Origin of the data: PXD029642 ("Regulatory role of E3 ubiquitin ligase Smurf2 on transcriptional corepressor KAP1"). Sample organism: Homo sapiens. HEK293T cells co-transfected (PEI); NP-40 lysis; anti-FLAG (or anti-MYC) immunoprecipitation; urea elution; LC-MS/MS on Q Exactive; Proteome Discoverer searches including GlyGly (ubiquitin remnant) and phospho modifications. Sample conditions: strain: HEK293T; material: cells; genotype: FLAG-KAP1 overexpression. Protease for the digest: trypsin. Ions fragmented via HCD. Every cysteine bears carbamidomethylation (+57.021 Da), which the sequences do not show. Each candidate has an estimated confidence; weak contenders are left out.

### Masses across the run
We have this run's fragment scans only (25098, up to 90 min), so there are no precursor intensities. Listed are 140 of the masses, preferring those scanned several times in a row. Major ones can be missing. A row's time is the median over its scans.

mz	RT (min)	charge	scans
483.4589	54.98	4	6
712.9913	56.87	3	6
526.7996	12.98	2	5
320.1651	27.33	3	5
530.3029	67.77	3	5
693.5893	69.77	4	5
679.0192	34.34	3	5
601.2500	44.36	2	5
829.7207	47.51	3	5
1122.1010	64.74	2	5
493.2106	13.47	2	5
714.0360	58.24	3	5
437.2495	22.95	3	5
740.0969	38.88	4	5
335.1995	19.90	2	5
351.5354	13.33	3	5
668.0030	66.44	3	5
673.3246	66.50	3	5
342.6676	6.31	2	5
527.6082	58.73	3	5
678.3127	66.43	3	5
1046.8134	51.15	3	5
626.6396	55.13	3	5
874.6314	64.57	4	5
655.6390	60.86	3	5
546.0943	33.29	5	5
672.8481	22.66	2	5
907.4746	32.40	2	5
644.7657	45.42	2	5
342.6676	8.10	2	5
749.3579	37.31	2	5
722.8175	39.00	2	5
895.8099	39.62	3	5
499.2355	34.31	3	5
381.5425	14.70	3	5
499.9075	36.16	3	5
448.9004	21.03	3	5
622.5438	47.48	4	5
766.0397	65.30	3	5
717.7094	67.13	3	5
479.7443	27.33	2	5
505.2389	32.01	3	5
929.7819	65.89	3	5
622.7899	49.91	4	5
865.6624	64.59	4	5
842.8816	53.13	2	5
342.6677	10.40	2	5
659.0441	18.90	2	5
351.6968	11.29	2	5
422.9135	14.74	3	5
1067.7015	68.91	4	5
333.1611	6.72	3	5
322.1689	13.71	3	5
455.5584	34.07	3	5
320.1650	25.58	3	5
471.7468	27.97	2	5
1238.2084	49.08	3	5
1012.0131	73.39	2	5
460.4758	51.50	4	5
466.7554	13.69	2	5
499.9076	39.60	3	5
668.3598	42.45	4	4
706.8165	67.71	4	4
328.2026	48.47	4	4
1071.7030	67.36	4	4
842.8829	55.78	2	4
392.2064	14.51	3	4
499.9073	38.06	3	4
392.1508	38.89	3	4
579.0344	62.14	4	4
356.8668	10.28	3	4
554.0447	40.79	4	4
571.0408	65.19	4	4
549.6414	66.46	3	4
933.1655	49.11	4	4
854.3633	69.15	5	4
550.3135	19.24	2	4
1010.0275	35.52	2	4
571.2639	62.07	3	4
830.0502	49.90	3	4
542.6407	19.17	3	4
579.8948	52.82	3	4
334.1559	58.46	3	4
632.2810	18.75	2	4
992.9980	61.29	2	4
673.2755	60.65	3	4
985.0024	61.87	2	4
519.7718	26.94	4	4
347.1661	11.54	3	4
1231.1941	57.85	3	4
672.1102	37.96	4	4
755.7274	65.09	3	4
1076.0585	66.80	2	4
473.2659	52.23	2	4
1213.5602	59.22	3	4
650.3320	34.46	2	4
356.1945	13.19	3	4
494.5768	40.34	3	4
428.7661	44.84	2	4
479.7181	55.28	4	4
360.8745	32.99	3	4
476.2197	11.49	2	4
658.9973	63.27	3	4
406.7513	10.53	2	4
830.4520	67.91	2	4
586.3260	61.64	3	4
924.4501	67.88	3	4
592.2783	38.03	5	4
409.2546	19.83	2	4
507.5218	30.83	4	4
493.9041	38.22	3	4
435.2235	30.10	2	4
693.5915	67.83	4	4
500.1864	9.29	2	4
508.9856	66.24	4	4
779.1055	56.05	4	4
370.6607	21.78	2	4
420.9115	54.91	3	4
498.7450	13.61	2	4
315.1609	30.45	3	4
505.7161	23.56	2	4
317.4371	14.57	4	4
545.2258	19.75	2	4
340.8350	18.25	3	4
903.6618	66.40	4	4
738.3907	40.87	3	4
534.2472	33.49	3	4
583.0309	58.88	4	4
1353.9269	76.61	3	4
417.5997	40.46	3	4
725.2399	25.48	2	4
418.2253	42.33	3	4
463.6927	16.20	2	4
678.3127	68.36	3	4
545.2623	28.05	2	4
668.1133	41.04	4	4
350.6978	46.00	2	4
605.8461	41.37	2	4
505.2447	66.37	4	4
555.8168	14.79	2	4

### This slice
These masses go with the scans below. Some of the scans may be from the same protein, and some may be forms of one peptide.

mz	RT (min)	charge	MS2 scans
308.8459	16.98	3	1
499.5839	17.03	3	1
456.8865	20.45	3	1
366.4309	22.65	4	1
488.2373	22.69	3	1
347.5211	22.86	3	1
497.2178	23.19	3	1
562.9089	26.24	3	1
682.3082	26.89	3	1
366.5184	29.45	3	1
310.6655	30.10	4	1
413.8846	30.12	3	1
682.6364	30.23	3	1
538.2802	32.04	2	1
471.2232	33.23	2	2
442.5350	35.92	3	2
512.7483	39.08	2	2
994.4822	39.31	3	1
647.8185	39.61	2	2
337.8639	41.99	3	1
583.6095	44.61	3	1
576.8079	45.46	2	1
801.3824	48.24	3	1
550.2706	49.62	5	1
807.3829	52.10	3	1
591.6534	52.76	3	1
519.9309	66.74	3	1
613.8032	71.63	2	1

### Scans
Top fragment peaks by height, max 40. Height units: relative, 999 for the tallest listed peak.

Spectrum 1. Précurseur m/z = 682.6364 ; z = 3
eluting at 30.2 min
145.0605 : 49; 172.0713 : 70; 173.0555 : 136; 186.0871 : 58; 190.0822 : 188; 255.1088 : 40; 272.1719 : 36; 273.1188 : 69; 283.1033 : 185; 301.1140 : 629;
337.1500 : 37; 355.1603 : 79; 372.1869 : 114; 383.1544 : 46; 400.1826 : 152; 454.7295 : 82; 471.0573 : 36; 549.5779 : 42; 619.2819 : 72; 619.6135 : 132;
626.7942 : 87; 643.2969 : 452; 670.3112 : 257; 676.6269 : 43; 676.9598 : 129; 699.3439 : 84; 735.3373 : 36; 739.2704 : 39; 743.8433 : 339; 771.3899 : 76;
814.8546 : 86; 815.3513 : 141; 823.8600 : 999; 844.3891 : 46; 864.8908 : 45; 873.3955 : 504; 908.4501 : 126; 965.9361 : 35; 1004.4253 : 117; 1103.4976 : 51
Rank 1: N(deam)GQVCFSTQDHKPCNPR (98%)
From: Protein phosphatase 1B (PPM1B, O75688)
Explained peaks: {"272.1719": "y2", "643.2969": "y5", "771.3899": "y6", "908.4501": "y7", "454.7295": "y7^2", "626.7942": "y10^2", "670.3112": "y11^2", "743.8433": "y12^2", "823.8600": "y13^2", "873.3955": "y14^2", "965.9361": "y16^2", "173.0555": "b2", "301.1140": "b3", "400.1826": "b4", "735.3373": "y12-17^2", "814.8546": "y13-18^2", "815.3513": "y13-17^2", "283.1033": "b3-18", "383.1544": "b4-17", "145.0605": "a2", "273.1188": "a3", "372.1869": "a4", "676.6269": "precursor-18^3", "676.9598": "precursor-17^3", "186.0871": "internal GQ"}

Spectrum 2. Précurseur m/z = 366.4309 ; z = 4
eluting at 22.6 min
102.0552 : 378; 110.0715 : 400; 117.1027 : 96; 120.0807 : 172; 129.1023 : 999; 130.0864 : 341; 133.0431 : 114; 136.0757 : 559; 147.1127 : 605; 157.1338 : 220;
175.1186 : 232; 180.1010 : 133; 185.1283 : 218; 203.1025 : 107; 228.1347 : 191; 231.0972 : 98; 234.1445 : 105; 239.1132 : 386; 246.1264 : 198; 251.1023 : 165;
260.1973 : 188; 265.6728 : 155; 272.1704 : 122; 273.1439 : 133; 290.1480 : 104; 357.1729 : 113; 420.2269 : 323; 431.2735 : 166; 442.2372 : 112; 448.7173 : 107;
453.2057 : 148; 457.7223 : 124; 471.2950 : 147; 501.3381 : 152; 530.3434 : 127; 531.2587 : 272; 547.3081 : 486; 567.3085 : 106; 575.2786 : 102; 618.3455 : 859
Rank 1: THTGEKPYECIK (90%)
From: Zinc finger protein 670 (ZNF670, Q9BS34)
Explained peaks: {"147.1127": "y1", "260.1973": "y2", "420.2269": "y3", "239.1132": "b2", "457.7223": "b8^2", "129.1023": "y1-18", "130.0864": "y1-17", "531.2587": "y4-18", "448.7173": "b8-18^2", "102.0552": "E immonium", "110.0715": "H immonium", "133.0431": "C(cam) immonium", "136.0757": "Y immonium"}

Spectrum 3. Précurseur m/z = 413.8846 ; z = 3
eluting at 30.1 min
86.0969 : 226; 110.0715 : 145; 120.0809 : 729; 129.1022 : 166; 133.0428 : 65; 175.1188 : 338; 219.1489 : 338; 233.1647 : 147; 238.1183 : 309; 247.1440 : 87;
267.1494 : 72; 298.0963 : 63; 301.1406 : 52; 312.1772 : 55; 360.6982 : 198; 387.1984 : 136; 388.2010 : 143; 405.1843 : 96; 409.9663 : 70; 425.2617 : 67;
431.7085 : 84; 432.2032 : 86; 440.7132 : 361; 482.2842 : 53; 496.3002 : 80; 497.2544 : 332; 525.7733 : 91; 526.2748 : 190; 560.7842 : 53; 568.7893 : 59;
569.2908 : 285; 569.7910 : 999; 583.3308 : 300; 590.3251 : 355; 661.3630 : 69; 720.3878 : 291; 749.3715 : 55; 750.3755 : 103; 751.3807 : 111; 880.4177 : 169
Rank 1: VFICHSALHR (99%)
From: Zinc finger protein 670 (ZNF670, Q9BS34)
Explained peaks: {"175.1188": "y1", "312.1772": "y2", "425.2617": "y3", "496.3002": "y4", "583.3308": "y5", "720.3878": "y6", "360.6982": "y6^2", "880.4177": "y7", "440.7132": "y7^2", "497.2544": "y8^2", "247.1440": "b2", "431.7085": "y7-18^2", "432.2032": "y7-17^2", "219.1489": "a2", "298.0963": "internal CH", "86.0969": "L/I immonium", "110.0715": "H immonium", "120.0809": "F immonium", "133.0428": "C(cam) immonium"}

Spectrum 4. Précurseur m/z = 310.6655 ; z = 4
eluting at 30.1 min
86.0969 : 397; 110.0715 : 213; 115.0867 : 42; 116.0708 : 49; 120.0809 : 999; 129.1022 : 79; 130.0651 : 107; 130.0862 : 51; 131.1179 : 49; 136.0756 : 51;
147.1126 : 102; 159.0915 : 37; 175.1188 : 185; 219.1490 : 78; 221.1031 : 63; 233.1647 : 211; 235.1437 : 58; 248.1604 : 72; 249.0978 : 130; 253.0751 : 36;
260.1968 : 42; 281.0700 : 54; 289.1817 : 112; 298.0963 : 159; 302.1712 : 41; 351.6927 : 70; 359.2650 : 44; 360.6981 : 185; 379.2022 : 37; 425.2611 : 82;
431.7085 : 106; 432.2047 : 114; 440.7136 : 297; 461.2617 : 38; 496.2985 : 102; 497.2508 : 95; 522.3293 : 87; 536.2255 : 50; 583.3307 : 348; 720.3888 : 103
The same neutral mass as scan 3, at another charge and at about the same time. Recurring here: scan 3's y1, y3, y4, y5, y6, y6^2, y7^2 and y8^2.
Rank 1: VFICHSALHR (99%)
From: Zinc finger protein 670 (ZNF670, Q9BS34)
Explained peaks: {"175.1188": "y1", "425.2611": "y3", "496.2985": "y4", "583.3307": "y5", "720.3888": "y6", "360.6981": "y6^2", "440.7136": "y7^2", "497.2508": "y8^2", "351.6927": "y6-18^2", "431.7085": "y7-18^2", "432.2047": "y7-17^2", "219.1490": "a2", "298.0963": "internal CH", "86.0969": "L/I immonium", "110.0715": "H immonium", "120.0809": "F immonium"}

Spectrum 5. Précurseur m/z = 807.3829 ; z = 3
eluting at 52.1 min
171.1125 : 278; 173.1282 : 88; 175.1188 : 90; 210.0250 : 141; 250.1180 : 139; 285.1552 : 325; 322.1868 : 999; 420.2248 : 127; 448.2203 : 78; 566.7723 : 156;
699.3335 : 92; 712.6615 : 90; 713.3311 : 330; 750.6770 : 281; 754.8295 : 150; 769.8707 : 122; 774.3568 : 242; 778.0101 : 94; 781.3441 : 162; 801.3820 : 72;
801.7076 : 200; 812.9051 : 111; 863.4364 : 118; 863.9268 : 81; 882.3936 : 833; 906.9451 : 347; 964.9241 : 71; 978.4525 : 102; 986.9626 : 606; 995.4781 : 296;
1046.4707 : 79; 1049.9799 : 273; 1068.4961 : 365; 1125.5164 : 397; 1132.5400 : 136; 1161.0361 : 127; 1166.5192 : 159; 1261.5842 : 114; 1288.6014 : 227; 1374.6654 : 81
Rank 1: VANYCSTHLLEHITTNEDFR (99%)
From: Protein phosphatase 1B (PPM1B, O75688)
Explained peaks: {"175.1188": "y1", "322.1868": "y2", "781.3441": "y6", "882.3936": "y7", "995.4781": "y8", "1132.5400": "y9", "566.7723": "y9^2", "1261.5842": "y10", "1374.6654": "y11", "812.9051": "y13^2", "863.4364": "y14^2", "906.9451": "y15^2", "986.9626": "y16^2", "1068.4961": "y17^2", "712.6615": "y17^3", "1125.5164": "y18^2", "750.6770": "y18^3", "1161.0361": "y19^2", "774.3568": "y19^3", "171.1125": "b2", "285.1552": "b3", "448.2203": "b4", "1046.4707": "b9", "1288.6014": "b11", "713.3311": "b12^2", "769.8707": "b13^2", "1049.9799": "b18^2", "978.4525": "y8-17", "420.2248": "a4", "801.3820": "precursor-18^3", "801.7076": "precursor-17^3"}

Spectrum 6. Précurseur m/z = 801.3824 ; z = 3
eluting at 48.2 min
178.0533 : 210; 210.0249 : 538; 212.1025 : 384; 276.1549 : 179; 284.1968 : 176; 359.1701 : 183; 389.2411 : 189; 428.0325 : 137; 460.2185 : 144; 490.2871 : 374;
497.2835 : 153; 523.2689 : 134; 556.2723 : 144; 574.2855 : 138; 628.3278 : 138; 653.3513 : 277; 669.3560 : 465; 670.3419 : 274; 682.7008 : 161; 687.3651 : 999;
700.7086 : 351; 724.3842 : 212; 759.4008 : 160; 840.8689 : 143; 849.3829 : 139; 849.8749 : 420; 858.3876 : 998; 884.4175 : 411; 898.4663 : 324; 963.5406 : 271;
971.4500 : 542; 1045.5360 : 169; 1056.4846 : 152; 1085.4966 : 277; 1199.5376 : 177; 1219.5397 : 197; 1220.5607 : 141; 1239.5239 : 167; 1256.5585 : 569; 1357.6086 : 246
Rank 1: SKEQTIPNFTGNNSCAYTLEK (99%)
From: Zinc finger protein 57 (ZNF57, Q68EA5)
Explained peaks: {"276.1549": "y2", "389.2411": "y3", "490.2871": "y4", "653.3513": "y5", "724.3842": "y6", "884.4175": "y7", "971.4500": "y8", "1085.4966": "y9", "1199.5376": "y10", "1256.5585": "y11", "1357.6086": "y12", "858.3876": "y15^2", "574.2855": "b5", "687.3651": "b6", "898.4663": "b8", "1045.5360": "b9", "523.2689": "b9^2", "1239.5239": "y11-17", "849.3829": "y15-18^2", "849.8749": "y15-17^2", "556.2723": "b5-18", "669.3560": "b6-18", "670.3419": "b6-17", "212.1025": "internal PN", "359.1701": "internal PNF", "460.2185": "internal PNFT"}

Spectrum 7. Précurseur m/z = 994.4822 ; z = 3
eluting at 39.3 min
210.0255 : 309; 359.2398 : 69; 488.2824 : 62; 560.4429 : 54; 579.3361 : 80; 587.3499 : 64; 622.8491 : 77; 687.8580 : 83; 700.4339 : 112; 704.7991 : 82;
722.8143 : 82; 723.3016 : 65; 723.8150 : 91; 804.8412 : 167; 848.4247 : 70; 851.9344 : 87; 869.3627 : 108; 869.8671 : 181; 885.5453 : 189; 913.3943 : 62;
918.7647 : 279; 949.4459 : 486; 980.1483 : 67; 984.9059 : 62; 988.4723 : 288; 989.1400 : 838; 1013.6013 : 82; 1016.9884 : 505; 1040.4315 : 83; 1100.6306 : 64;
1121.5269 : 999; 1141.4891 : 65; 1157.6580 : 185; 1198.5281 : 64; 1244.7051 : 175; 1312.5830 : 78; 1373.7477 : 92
Rank 1: LNPHRESDGASDEAEESGSQGKLVEALR (99%)
From: Protein phosphatase 1B (PPM1B, O75688)
Explained peaks: {"359.2398": "y3", "488.2824": "y4", "587.3499": "y5", "700.4339": "y6", "885.5453": "y8", "1013.6013": "y9", "1100.6306": "y10", "1157.6580": "y11", "579.3361": "y11^2", "1244.7051": "y12", "622.8491": "y12^2", "1373.7477": "y13", "851.9344": "y16^2", "988.4723": "y19^2", "1016.9884": "y20^2", "918.7647": "y26^3", "949.4459": "b8", "704.7991": "b13^2", "804.8412": "b15^2", "869.3627": "b16^2", "984.9059": "b19^2", "1141.4891": "b22^2", "1040.4315": "b20-17^2", "869.8671": "b16^2 M+1"}

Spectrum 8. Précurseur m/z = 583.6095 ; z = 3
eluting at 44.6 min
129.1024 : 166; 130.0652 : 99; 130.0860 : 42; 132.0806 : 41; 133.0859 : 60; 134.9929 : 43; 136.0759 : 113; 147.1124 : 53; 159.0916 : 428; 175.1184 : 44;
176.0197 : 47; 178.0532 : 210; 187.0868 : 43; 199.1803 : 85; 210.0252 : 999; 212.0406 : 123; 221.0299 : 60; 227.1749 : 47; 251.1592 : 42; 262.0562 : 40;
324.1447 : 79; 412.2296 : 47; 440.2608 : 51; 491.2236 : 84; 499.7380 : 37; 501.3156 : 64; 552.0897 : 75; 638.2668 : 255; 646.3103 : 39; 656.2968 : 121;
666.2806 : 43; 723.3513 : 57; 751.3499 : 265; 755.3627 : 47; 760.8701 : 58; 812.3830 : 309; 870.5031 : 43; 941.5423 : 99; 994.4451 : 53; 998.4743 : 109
Rank 1: HWQGEIWGVDEHQK (99%)
From: Zinc finger protein 569 (ZNF569, Q5MCW4)
Explained peaks: {"147.1124": "y1", "412.2296": "y3", "656.2968": "y5", "755.3627": "y6", "812.3830": "y7", "998.4743": "y8", "499.7380": "y8^2", "324.1447": "b2", "638.2668": "b5", "751.3499": "b6", "994.4451": "b8", "129.1024": "y1-18", "130.0860": "y1-17", "723.3513": "a6", "159.0916": "W immonium"}

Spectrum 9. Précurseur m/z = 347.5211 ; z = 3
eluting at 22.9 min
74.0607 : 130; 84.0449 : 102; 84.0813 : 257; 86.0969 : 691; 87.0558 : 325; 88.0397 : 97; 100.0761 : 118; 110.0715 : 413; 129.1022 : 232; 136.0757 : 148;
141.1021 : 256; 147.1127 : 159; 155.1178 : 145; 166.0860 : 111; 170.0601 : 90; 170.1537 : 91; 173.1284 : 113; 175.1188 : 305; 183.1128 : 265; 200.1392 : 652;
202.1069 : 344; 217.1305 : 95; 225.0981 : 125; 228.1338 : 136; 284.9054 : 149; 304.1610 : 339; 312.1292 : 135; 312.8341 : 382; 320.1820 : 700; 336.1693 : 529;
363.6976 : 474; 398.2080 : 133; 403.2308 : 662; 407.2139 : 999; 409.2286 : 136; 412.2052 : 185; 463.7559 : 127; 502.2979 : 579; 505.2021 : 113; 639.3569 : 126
Rank 1: NLSSHVVER (99%)
From: Zinc finger protein 670 (ZNF670, Q9BS34)
Explained peaks: {"175.1188": "y1", "304.1610": "y2", "403.2308": "y3", "502.2979": "y4", "639.3569": "y5", "320.1820": "y5^2", "363.6976": "y6^2", "407.2139": "y7^2", "463.7559": "y8^2", "228.1338": "b2", "398.2080": "y7-18^2", "87.0558": "a1", "200.1392": "a2", "225.0981": "internal SH", "312.1292": "internal SSH", "84.0449": "E-18 immonium", "86.0969": "L/I immonium", "110.0715": "H immonium"}

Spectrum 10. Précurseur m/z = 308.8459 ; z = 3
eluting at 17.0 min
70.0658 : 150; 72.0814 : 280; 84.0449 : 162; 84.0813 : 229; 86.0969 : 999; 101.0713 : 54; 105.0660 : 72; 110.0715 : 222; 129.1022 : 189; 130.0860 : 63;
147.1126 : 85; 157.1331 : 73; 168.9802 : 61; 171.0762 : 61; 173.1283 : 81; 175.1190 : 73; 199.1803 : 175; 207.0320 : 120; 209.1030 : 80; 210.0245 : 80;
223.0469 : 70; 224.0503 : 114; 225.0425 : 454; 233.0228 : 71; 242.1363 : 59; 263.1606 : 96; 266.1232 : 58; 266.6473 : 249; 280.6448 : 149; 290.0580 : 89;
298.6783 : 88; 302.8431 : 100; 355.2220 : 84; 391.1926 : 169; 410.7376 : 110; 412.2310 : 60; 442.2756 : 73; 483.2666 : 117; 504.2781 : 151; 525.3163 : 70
Rank 1: QSLIAHQK (99%)
From: Zinc finger protein 569 (ZNF569, Q5MCW4)
Explained peaks: {"147.1126": "y1", "412.2310": "y3", "483.2666": "y4", "242.1363": "y4^2", "298.6783": "y5^2", "355.2220": "y6^2", "129.1022": "y1-18", "130.0860": "y1-17", "101.0713": "a1", "302.8431": "precursor-18^3", "84.0449": "Q-17 immonium", "84.0813": "K-17 immonium", "86.0969": "L/I immonium", "110.0715": "H immonium"}

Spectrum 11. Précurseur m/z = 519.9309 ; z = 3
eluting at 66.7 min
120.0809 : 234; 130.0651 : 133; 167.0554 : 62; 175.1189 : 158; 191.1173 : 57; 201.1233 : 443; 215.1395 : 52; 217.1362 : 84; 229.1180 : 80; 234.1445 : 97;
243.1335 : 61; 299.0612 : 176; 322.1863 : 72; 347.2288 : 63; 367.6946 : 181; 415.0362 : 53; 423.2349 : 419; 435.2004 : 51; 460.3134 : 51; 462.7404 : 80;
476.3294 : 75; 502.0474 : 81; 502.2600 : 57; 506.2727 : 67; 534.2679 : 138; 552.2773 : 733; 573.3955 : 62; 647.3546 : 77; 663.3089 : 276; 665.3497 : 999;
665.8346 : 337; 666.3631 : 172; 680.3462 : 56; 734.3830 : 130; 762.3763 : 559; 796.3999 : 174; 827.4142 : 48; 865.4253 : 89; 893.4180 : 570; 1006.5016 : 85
Rank 1: DLYRDVMLETFR (99%)
From: Zinc finger protein 57 (ZNF57, Q68EA5)
Explained peaks: {"175.1189": "y1", "322.1863": "y2", "423.2349": "y3", "552.2773": "y4", "796.3999": "y6", "229.1180": "b2", "663.3089": "b5", "762.3763": "b6", "893.4180": "b7", "1006.5016": "b8", "534.2679": "y4-18", "647.3546": "y5-18", "201.1233": "a2", "734.3830": "a6", "865.4253": "a7", "215.1395": "internal LE-28", "243.1335": "internal LE", "435.2004": "internal YRD", "120.0809": "F immonium"}

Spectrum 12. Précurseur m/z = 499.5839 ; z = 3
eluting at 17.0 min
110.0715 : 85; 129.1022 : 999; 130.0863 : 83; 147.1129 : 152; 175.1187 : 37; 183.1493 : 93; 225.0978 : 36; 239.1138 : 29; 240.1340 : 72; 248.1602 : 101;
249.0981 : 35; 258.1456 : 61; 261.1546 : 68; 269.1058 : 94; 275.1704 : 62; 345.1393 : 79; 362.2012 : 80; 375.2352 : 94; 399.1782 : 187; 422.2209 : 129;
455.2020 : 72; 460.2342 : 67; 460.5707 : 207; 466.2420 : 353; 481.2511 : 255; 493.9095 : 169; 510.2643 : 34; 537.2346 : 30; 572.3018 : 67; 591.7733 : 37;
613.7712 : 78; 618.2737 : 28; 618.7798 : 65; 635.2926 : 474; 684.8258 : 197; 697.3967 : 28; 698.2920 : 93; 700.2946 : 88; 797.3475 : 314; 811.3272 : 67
Rank 1: KVSAGEKPYECTK (99%)
From: Zinc finger protein 57 (ZNF57, Q68EA5)
Explained peaks: {"147.1129": "y1", "248.1602": "y2", "537.2346": "y4", "700.2946": "y5", "797.3475": "y6", "399.1782": "y6^2", "591.7733": "y10^2", "635.2926": "y11^2", "684.8258": "y12^2", "572.3018": "b6", "129.1022": "y1-18", "130.0863": "y1-17", "493.9095": "precursor-17^3", "240.1340": "internal VSA-18", "258.1456": "internal VSA", "345.1393": "internal SAGE"}

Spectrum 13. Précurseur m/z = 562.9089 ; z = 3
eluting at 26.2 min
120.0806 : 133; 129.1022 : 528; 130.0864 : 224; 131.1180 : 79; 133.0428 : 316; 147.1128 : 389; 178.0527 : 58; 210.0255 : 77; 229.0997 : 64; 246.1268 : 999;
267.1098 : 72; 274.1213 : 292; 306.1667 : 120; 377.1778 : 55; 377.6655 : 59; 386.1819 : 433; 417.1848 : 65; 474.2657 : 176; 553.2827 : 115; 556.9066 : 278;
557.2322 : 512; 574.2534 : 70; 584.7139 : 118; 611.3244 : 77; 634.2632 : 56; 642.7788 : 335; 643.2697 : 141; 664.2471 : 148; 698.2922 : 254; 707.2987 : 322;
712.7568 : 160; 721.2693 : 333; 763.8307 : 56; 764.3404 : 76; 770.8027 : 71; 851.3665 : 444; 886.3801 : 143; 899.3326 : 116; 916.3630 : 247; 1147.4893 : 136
Rank 1: CLEHNFDCHNNVK (99%)
From: Zinc finger protein 569 (ZNF569, Q5MCW4)
Explained peaks: {"147.1128": "y1", "474.2657": "y4", "611.3244": "y5", "306.1667": "y5^2", "386.1819": "y6^2", "886.3801": "y7", "1147.4893": "y9", "574.2534": "y9^2", "642.7788": "y10^2", "707.2987": "y11^2", "274.1213": "b2", "916.3630": "b7", "664.2471": "b10^2", "721.2693": "b11^2", "770.8027": "b12^2", "129.1022": "y1-18", "130.0864": "y1-17", "377.6655": "y6-17^2", "634.2632": "y10-17^2", "698.2922": "y11-18^2", "899.3326": "b7-17", "712.7568": "b11-17^2", "133.0428": "a1", "246.1268": "a2", "556.9066": "precursor-18^3", "557.2322": "precursor-17^3", "267.1098": "internal EH", "120.0806": "F immonium"}

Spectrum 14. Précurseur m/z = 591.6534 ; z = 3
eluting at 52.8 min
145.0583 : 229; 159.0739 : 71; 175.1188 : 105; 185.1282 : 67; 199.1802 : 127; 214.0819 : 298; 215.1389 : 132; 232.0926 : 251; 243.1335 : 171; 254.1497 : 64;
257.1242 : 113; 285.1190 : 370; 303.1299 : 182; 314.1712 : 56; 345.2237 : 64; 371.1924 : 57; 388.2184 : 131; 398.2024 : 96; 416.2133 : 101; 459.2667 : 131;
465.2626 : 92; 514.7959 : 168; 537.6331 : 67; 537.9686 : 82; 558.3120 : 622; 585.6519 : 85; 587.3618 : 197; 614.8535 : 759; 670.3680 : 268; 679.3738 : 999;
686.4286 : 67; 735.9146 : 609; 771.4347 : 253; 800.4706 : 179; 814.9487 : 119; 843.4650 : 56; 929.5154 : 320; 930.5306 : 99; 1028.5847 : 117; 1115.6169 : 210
Rank 1: SGSALELSVENVKNGIR (99%)
From: Protein phosphatase 1B (PPM1B, O75688)
Explained peaks: {"175.1188": "y1", "345.2237": "y3", "459.2667": "y4", "587.3618": "y5", "686.4286": "y6", "800.4706": "y7", "929.5154": "y8", "465.2626": "y8^2", "1028.5847": "y9", "514.7959": "y9^2", "1115.6169": "y10", "558.3120": "y10^2", "614.8535": "y11^2", "679.3738": "y12^2", "735.9146": "y13^2", "771.4347": "y14^2", "814.9487": "y15^2", "843.4650": "y16^2", "145.0583": "b2", "232.0926": "b3", "303.1299": "b4", "416.2133": "b5", "670.3680": "y12-18^2", "214.0819": "b3-18", "285.1190": "b4-18", "398.2024": "b5-18", "388.2184": "a5", "585.6519": "precursor-18^3", "185.1282": "internal AL", "215.1389": "internal LE-28", "243.1335": "internal LE", "314.1712": "internal ALE"}

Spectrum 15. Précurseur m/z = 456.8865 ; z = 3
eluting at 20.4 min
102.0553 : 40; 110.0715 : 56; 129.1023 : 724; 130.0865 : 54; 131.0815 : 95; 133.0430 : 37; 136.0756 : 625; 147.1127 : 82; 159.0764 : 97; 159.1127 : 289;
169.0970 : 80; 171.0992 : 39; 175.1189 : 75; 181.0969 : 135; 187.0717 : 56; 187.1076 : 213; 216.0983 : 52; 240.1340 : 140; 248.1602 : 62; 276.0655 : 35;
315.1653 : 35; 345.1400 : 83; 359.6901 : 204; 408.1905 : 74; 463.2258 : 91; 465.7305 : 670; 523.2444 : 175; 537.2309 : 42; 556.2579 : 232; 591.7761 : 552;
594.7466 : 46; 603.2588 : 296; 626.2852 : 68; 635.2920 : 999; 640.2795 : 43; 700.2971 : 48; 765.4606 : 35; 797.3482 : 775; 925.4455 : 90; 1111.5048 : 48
Relative to scan 12, this peptide measures about 128.09 Da lighter. The peaks in common include scan 12's y1, y2, y4, y5, y6, y10^2 and y11^2.
Rank 1: VSAGEKPYECTK (99%)
From: Zinc finger protein 57 (ZNF57, Q68EA5)
Explained peaks: {"147.1127": "y1", "248.1602": "y2", "408.1905": "y3", "537.2309": "y4", "700.2971": "y5", "797.3482": "y6", "925.4455": "y7", "463.2258": "y7^2", "1111.5048": "y9", "556.2579": "y9^2", "591.7761": "y10^2", "635.2920": "y11^2", "187.1076": "b2", "315.1653": "b4", "129.1023": "y1-18", "130.0865": "y1-17", "626.2852": "y11-18^2", "169.0970": "b2-18", "240.1340": "b3-18", "603.2588": "b11-17^2", "159.1127": "a2", "131.0815": "internal SA-28", "159.0764": "internal SA", "187.0717": "internal GE", "216.0983": "internal SAG", "345.1400": "internal SAGE", "102.0553": "E immonium", "133.0430": "C(cam) immonium", "136.0756": "Y immonium"}

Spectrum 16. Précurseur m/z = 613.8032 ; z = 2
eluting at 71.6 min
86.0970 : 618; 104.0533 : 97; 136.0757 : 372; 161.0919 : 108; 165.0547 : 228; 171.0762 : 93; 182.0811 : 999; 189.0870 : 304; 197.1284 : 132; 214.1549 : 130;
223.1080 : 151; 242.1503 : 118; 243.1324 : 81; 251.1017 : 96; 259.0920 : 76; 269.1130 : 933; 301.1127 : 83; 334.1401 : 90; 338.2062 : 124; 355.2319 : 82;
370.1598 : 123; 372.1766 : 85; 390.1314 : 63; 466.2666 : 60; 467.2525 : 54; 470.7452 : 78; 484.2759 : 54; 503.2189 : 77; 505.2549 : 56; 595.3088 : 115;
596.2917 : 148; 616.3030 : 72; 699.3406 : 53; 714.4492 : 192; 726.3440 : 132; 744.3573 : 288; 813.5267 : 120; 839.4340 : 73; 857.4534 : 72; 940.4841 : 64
Rank 1: QLLEEMLTSY (99%)
From: Protein phosphatase 1B (PPM1B, O75688)
Explained peaks: {"182.0811": "y1", "269.1130": "y2", "370.1598": "y3", "242.1503": "b2", "355.2319": "b3", "484.2759": "b4", "744.3573": "b6", "857.4534": "b7", "251.1017": "y2-18", "338.2062": "b3-17", "466.2666": "b4-18", "467.2525": "b4-17", "595.3088": "b5-18", "596.2917": "b5-17", "726.3440": "b6-18", "839.4340": "b7-18", "940.4841": "b8-18", "214.1549": "a2", "161.0919": "internal TS-28", "171.0762": "internal TS-18", "189.0870": "internal TS", "243.1324": "internal LE", "259.0920": "internal EE", "372.1766": "internal LEE", "390.1314": "internal EEM", "503.2189": "internal LEEM", "86.0970": "L/I immonium", "104.0533": "M immonium", "136.0757": "Y immonium"}

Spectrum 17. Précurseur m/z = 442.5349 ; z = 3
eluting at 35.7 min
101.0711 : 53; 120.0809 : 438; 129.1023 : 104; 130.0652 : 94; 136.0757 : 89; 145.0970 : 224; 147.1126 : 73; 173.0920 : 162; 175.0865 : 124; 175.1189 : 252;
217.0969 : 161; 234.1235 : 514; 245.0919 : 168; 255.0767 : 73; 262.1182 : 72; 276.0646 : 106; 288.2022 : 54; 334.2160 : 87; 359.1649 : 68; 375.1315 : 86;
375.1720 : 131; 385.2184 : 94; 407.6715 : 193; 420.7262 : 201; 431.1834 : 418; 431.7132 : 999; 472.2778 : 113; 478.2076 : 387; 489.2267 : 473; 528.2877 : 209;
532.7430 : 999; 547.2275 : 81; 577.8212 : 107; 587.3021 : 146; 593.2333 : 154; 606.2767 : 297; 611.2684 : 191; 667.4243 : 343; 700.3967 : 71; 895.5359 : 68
Rank 1: NFSDLRN(deam)GMDR (98%)
From: Protein phosphatase 1B (PPM1B, O75688)
Explained peaks: {"175.1189": "y1", "478.2076": "y4", "593.2333": "y5", "375.1720": "y6^2", "431.7132": "y7^2", "489.2267": "y8^2", "532.7430": "y9^2", "606.2767": "y10^2", "262.1182": "b2", "245.0919": "b2-17", "234.1235": "a2", "385.2184": "internal DLR", "120.0809": "F immonium"}

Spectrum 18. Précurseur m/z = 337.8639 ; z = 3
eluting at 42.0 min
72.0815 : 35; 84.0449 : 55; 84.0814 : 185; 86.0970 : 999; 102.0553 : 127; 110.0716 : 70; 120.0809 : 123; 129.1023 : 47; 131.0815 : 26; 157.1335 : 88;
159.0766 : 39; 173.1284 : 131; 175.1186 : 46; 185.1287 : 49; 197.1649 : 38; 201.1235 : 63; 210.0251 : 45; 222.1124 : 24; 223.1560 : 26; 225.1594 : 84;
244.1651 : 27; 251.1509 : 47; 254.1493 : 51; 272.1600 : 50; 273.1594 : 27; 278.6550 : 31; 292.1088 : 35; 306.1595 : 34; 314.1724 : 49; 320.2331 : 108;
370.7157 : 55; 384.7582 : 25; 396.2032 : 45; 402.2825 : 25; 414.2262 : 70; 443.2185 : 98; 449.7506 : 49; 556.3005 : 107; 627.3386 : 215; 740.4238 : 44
Rank 1: IASLALHMR (99%)
From: Zinc finger protein 569 (ZNF569, Q5MCW4)
Explained peaks: {"175.1186": "y1", "306.1595": "y2", "443.2185": "y3", "222.1124": "y3^2", "556.3005": "y4", "278.6550": "y4^2", "627.3386": "y5", "314.1724": "y5^2", "740.4238": "y6", "370.7157": "y6^2", "414.2262": "y7^2", "449.7506": "y8^2", "185.1287": "b2", "272.1600": "b3", "254.1493": "b3-18", "157.1335": "a2", "244.1651": "a3", "131.0815": "internal AS-28", "159.0766": "internal AS", "173.1284": "internal SL-28", "201.1235": "internal SL", "223.1560": "internal LH-28", "251.1509": "internal LH", "86.0970": "L/I immonium", "110.0716": "H immonium"}

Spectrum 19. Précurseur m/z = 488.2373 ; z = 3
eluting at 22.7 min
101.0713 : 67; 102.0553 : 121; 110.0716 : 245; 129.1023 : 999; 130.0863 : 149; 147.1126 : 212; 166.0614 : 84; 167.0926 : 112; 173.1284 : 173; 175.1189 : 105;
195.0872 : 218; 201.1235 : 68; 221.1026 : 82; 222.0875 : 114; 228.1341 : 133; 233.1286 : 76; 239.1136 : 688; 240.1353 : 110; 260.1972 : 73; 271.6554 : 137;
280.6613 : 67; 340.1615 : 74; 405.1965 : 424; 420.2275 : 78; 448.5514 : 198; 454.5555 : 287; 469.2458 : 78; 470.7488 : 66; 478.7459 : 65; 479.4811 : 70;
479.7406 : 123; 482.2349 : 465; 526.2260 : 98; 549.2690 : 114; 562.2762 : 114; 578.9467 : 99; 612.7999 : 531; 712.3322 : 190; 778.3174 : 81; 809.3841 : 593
The same neutral mass as scan 2, at another charge and at about the same time. The peaks in common include that scan's b2, y1, y2 and y3.
Rank 1: THTGEKPYECIK (99%)
From: Zinc finger protein 670 (ZNF670, Q9BS34)
Explained peaks: {"147.1126": "y1", "260.1972": "y2", "420.2275": "y3", "549.2690": "y4", "712.3322": "y5", "809.3841": "y6", "405.1965": "y6^2", "469.2458": "y7^2", "562.2762": "y9^2", "612.7999": "y10^2", "454.5555": "y11^3", "239.1136": "b2", "340.1615": "b3", "526.2260": "b5", "129.1023": "y1-18", "130.0863": "y1-17", "221.1026": "b2-18", "482.2349": "precursor-18^3", "102.0553": "E immonium", "110.0716": "H immonium"}

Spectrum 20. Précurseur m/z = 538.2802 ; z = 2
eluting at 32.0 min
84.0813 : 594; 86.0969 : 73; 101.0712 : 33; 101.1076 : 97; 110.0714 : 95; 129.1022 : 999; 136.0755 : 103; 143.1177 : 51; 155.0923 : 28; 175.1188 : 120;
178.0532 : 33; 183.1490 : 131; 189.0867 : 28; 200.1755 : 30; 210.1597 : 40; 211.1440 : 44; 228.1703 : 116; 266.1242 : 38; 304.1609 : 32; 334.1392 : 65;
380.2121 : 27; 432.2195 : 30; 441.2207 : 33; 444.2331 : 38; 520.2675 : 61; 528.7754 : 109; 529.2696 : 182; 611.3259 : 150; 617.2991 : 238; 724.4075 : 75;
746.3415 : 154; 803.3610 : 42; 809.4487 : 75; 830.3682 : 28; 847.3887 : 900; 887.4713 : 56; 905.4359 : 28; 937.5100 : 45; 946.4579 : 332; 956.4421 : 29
Rank 1: STYLGIHER (99%)
From: Zinc finger protein 670 (ZNF670, Q9BS34)
Explained peaks: {"175.1188": "y1", "304.1609": "y2", "441.2207": "y3", "611.3259": "y5", "724.4075": "y6", "887.4713": "y7", "189.0867": "b2", "334.1392": "b3-18", "529.2696": "precursor-18^2", "86.0969": "L/I immonium", "110.0714": "H immonium", "136.0755": "Y immonium"}

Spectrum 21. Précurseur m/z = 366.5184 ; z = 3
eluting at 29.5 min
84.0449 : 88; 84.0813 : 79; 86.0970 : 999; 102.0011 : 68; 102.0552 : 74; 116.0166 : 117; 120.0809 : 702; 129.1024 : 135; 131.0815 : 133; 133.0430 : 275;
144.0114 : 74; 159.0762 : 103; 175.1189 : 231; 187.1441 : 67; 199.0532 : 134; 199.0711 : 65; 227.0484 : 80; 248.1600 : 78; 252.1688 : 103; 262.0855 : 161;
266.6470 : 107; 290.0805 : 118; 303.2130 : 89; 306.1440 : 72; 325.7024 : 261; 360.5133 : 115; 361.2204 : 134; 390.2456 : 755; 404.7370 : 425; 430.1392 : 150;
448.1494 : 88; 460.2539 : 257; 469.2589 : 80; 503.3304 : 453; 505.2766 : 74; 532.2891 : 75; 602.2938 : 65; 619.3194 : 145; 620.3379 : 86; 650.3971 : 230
Rank 1: CESAFLSKR (99%)
From: Large ribosomal subunit protein eL24 (RPL24, P83731)
Explained peaks: {"175.1189": "y1", "303.2130": "y2", "390.2456": "y3", "503.3304": "y4", "252.1688": "y4^2", "650.3971": "y5", "325.7024": "y5^2", "361.2204": "y6^2", "404.7370": "y7^2", "469.2589": "y8^2", "290.0805": "b2", "448.1494": "b4", "460.2539": "y8-18^2", "430.1392": "b4-18", "133.0430": "a1", "262.0855": "a2", "360.5133": "precursor-18^3", "131.0815": "internal SA-28", "159.0762": "internal SA", "306.1440": "internal SAF", "84.0449": "E-18 immonium", "84.0813": "K-17 immonium", "86.0970": "L/I immonium", "102.0552": "E immonium", "120.0809": "F immonium"}

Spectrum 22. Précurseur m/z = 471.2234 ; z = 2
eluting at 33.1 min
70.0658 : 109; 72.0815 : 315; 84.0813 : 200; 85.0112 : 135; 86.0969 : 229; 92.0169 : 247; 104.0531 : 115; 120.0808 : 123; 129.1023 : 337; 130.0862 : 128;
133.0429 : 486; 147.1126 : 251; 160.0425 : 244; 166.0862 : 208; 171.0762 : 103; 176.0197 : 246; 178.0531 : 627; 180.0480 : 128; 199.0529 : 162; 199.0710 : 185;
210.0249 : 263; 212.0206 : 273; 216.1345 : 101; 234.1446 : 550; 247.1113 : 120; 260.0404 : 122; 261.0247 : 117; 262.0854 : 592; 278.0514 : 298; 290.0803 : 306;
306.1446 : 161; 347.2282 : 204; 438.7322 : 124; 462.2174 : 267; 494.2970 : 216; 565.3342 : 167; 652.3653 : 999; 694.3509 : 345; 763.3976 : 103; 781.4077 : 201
Relative to scan 21, the neutral mass is about 156.10 Da lighter. Shared peaks include scan 21's b2. Moved by the same mass: that scan's y2 to 147.1126 (y1 here), y3 to 234.1446 (y2 here), y4 to 347.2282 (y3 here), y5 to 494.2970 (y4 here).
Rank 1: CESAFLSK (99%)
From: Large ribosomal subunit protein eL24 (RPL24, P83731)
Explained peaks: {"147.1126": "y1", "234.1446": "y2", "347.2282": "y3", "494.2970": "y4", "565.3342": "y5", "652.3653": "y6", "781.4077": "y7", "290.0803": "b2", "129.1023": "y1-18", "130.0862": "y1-17", "216.1345": "y2-18", "763.3976": "y7-18", "133.0429": "a1", "262.0854": "a2", "462.2174": "precursor-18^2", "306.1446": "internal SAF", "84.0813": "K-17 immonium", "86.0969": "L/I immonium", "120.0808": "F immonium"}

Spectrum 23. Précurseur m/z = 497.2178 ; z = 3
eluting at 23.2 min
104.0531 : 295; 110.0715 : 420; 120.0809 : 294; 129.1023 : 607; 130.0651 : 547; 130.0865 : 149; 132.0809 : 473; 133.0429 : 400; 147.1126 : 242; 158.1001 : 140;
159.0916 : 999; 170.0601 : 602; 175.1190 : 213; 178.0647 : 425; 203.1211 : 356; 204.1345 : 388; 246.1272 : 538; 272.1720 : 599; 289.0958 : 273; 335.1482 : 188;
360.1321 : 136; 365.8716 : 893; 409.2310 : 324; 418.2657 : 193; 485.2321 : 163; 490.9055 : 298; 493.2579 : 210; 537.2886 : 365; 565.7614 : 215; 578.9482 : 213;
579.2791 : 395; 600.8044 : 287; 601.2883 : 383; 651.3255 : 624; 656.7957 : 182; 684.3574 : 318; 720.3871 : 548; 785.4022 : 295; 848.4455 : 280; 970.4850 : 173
Rank 1: CQACGQTFQHPR (99%)
From: Zinc finger protein 57 (ZNF57, Q68EA5)
Explained peaks: {"175.1190": "y1", "272.1720": "y2", "409.2310": "y3", "537.2886": "y4", "684.3574": "y5", "785.4022": "y6", "970.4850": "y8", "565.7614": "y9^2", "289.0958": "b2", "360.1321": "b3", "656.7957": "y11-17^2", "133.0429": "a1", "110.0715": "H immonium", "120.0809": "F immonium"}

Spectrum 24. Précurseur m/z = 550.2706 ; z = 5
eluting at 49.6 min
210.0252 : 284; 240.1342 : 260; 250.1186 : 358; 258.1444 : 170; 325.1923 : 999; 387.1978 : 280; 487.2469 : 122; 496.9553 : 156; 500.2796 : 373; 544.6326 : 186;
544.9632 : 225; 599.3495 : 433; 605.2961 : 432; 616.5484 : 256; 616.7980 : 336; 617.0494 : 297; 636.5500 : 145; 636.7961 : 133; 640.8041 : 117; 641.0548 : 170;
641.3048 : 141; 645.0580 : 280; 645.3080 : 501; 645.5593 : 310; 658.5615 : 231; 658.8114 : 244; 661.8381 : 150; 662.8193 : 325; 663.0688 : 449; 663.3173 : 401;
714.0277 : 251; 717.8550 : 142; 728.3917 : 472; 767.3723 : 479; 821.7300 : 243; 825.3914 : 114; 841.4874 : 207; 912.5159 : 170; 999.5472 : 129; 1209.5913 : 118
Rank 1: VANYCSTHLLEHITTNEDFRAAGK (90%)
From: Protein phosphatase 1B (PPM1B, O75688)
Explained peaks: {"325.1923": "y6^2", "1209.5913": "y11", "605.2961": "y11^2", "661.8381": "y12^2", "487.2469": "y13^3", "714.0277": "y19^3", "767.3723": "y20^3", "821.7300": "y21^3", "258.1444": "y3-17"}
Likely also present: VSALEVLPDR (2+, m/z 549.81): y3 387.1978, y4 500.2796, y5 599.3495, y6 728.3917, y8 912.5159, y9 999.5472

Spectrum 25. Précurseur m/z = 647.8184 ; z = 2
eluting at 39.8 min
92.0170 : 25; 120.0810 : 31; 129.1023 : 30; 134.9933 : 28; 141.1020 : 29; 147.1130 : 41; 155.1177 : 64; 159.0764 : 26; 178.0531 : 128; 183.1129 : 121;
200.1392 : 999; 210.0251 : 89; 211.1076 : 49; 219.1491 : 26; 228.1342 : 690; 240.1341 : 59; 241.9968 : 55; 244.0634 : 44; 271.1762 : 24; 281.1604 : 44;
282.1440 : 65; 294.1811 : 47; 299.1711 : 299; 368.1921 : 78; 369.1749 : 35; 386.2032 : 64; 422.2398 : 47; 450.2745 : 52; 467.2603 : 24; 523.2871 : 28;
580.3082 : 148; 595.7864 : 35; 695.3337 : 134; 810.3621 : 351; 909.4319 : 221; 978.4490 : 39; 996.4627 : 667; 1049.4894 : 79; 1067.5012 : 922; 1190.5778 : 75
Rank 1: NLASVDDGTQFK (99%)
From: Zinc finger protein 57 (ZNF57, Q68EA5)
Explained peaks: {"147.1130": "y1", "294.1811": "y2", "422.2398": "y3", "523.2871": "y4", "580.3082": "y5", "695.3337": "y6", "810.3621": "y7", "909.4319": "y8", "996.4627": "y9", "1067.5012": "y10", "228.1342": "b2", "299.1711": "b3", "386.2032": "b4", "129.1023": "y1-18", "978.4490": "y9-18", "1049.4894": "y10-18", "211.1076": "b2-17", "281.1604": "b3-18", "282.1440": "b3-17", "368.1921": "b4-18", "369.1749": "b4-17", "467.2603": "b5-18", "200.1392": "a2", "271.1762": "a3", "159.0764": "internal AS", "120.0810": "F immonium"}

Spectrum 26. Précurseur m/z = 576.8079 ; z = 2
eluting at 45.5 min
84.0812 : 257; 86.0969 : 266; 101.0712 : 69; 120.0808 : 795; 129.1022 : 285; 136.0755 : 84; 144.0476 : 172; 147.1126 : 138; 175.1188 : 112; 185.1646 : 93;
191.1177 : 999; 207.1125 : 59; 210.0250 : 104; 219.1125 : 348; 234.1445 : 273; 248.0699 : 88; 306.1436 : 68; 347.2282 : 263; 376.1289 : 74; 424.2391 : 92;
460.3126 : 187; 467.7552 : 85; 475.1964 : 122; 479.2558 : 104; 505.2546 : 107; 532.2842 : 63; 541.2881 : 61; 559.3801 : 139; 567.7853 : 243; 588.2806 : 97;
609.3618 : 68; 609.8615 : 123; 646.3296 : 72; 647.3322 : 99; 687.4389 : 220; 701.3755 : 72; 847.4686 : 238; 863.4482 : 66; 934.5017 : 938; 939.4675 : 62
Rank 1: AFSCQVILSK (99%)
From: Zinc finger protein 57 (ZNF57, Q68EA5)
Explained peaks: {"147.1126": "y1", "234.1445": "y2", "347.2282": "y3", "460.3126": "y4", "559.3801": "y5", "687.4389": "y6", "847.4686": "y7", "424.2391": "y7^2", "934.5017": "y8", "467.7552": "y8^2", "541.2881": "y9^2", "219.1125": "b2", "306.1436": "b3", "129.1022": "y1-18", "532.2842": "y9-18^2", "191.1177": "a2", "248.0699": "internal SC", "376.1289": "internal SCQ", "475.1964": "internal SCQV", "84.0812": "K-17 immonium", "86.0969": "L/I immonium", "101.0712": "Q immonium", "120.0808": "F immonium"}

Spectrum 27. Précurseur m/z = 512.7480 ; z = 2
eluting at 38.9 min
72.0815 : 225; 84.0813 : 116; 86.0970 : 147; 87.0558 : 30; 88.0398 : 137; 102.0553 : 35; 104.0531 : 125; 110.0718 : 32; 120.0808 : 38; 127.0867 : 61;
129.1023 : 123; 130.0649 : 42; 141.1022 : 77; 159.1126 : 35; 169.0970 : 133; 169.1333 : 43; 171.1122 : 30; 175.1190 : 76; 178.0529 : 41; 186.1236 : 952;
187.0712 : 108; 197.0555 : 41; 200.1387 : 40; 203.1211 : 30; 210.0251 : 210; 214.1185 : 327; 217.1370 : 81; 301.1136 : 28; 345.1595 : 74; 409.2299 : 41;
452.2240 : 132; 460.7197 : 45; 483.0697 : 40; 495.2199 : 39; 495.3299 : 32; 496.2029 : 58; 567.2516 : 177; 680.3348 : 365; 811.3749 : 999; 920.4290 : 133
Rank 1: NVMLDNYR (99%)
From: Zinc finger protein 273 (ZNF273, Q14593) (or a close relative)
Explained peaks: {"175.1190": "y1", "452.2240": "y3", "567.2516": "y4", "680.3348": "y5", "811.3749": "y6", "214.1185": "b2", "345.1595": "b3", "87.0558": "a1", "186.1236": "a2", "72.0815": "V immonium", "86.0970": "L/I immonium", "88.0398": "D immonium", "104.0531": "M immonium"}

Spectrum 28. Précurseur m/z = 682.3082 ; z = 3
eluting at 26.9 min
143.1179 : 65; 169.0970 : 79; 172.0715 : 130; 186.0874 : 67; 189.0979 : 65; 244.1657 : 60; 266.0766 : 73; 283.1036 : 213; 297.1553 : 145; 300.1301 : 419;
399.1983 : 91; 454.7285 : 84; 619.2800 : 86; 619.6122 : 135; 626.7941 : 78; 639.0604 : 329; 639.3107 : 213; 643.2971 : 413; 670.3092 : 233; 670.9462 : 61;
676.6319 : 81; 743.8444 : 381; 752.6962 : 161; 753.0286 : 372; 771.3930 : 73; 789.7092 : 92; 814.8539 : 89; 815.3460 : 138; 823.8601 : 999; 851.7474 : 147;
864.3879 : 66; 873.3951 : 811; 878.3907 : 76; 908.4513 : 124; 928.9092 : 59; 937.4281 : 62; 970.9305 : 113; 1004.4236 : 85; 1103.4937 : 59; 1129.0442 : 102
Compared with scan 1, this peptide measures about 0.98 Da lighter. Recurring here: that scan's y6, y7, y7^2, y10^2, y11^2, y12^2, y13^2 and y14^2. Shifted by that mass: scan 1's b2 to 172.0715, b3 to 300.1301, b4 to 399.1983.
Rank 1: NGQVCFSTQDHKPCNPR (99%)
From: Protein phosphatase 1B (PPM1B, O75688)
Explained peaks: {"643.2971": "y5", "771.3930": "y6", "908.4513": "y7", "454.7285": "y7^2", "626.7941": "y10^2", "670.3092": "y11^2", "743.8444": "y12^2", "823.8601": "y13^2", "873.3951": "y14^2", "937.4281": "y15^2", "172.0715": "b2", "300.1301": "b3", "399.1983": "b4", "814.8539": "y13-18^2", "815.3460": "y13-17^2", "864.3879": "y14-18^2", "928.9092": "y15-17^2", "283.1036": "b3-17", "1004.4236": "b9-18", "676.6319": "precursor-17^3", "186.0874": "internal GQ"}

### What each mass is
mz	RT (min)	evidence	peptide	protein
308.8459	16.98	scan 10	QSLIAHQK	ZNF569
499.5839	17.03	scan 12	KVSAGEKPYECTK	ZNF57
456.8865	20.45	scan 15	VSAGEKPYECTK	ZNF57
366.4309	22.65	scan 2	THTGEKPYECIK	ZNF670
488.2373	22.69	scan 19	THTGEKPYECIK	ZNF670
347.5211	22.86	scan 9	NLSSHVVER	ZNF670
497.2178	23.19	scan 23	CQACGQTFQHPR	ZNF57
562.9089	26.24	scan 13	CLEHNFDCHNNVK	ZNF569
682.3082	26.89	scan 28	NGQVCFSTQDHKPCNPR	PPM1B
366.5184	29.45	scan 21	CESAFLSKR	RPL24
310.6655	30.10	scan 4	VFICHSALHR	ZNF670
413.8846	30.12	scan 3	VFICHSALHR	ZNF670
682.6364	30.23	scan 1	N(deam)GQVCFSTQDHKPCNPR	PPM1B
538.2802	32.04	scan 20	STYLGIHER	ZNF670
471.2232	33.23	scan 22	CESAFLSK	RPL24
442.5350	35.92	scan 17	NFSDLRN(deam)GMDR	PPM1B
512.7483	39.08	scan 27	NVMLDNYR	ZNF273 (or a close relative)
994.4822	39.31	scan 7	LNPHRESDGASDEAEESGSQGKLVEALR	PPM1B
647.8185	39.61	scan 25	NLASVDDGTQFK	ZNF57
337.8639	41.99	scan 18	IASLALHMR	ZNF569
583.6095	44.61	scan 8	HWQGEIWGVDEHQK	ZNF569
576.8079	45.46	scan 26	AFSCQVILSK	ZNF57
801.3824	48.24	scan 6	SKEQTIPNFTGNNSCAYTLEK	ZNF57
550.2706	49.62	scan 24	VANYCSTHLLEHITTNEDFRAAGK	PPM1B
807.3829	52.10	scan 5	VANYCSTHLLEHITTNEDFR	PPM1B
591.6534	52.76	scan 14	SGSALELSVENVKNGIR	PPM1B
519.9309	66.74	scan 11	DLYRDVMLETFR	ZNF57
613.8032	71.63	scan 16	QLLEEMLTSY	PPM1B

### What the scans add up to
- Scans 1, 5, 7, 14, 16, 17, 24 and 28: 7 peptides of Protein phosphatase 1B (PPM1B, O75688). These scans cover residues 67-107, 119-129, 159-175, 370-397 and 409-418 of its 479 residues.
- Scans 2, 3, 4, 9, 19 and 20: 4 peptides of Zinc finger protein 670 (ZNF670, Q9BS34). These scans cover residues 62-70, 111-120 and 265-285 of its 389 residues.
- Scans 6, 11, 12, 15, 23, 25 and 26: 7 peptides of Zinc finger protein 57 (ZNF57, Q68EA5). These scans cover residues 27-50, 66-86, 132-144, 198-209 and 540-549 of its 555 residues.
- Scans 8, 10, 13 and 18: 4 peptides of Zinc finger protein 569 (ZNF569, Q5MCW4). These scans cover residues 77-90, 145-157, 311-318 and 338-346 of its 686 residues.
- Scans 21 and 22: 2 peptides of Large ribosomal subunit protein eL24 (RPL24, P83731). These scans cover residues 36-44 of its 157 residues.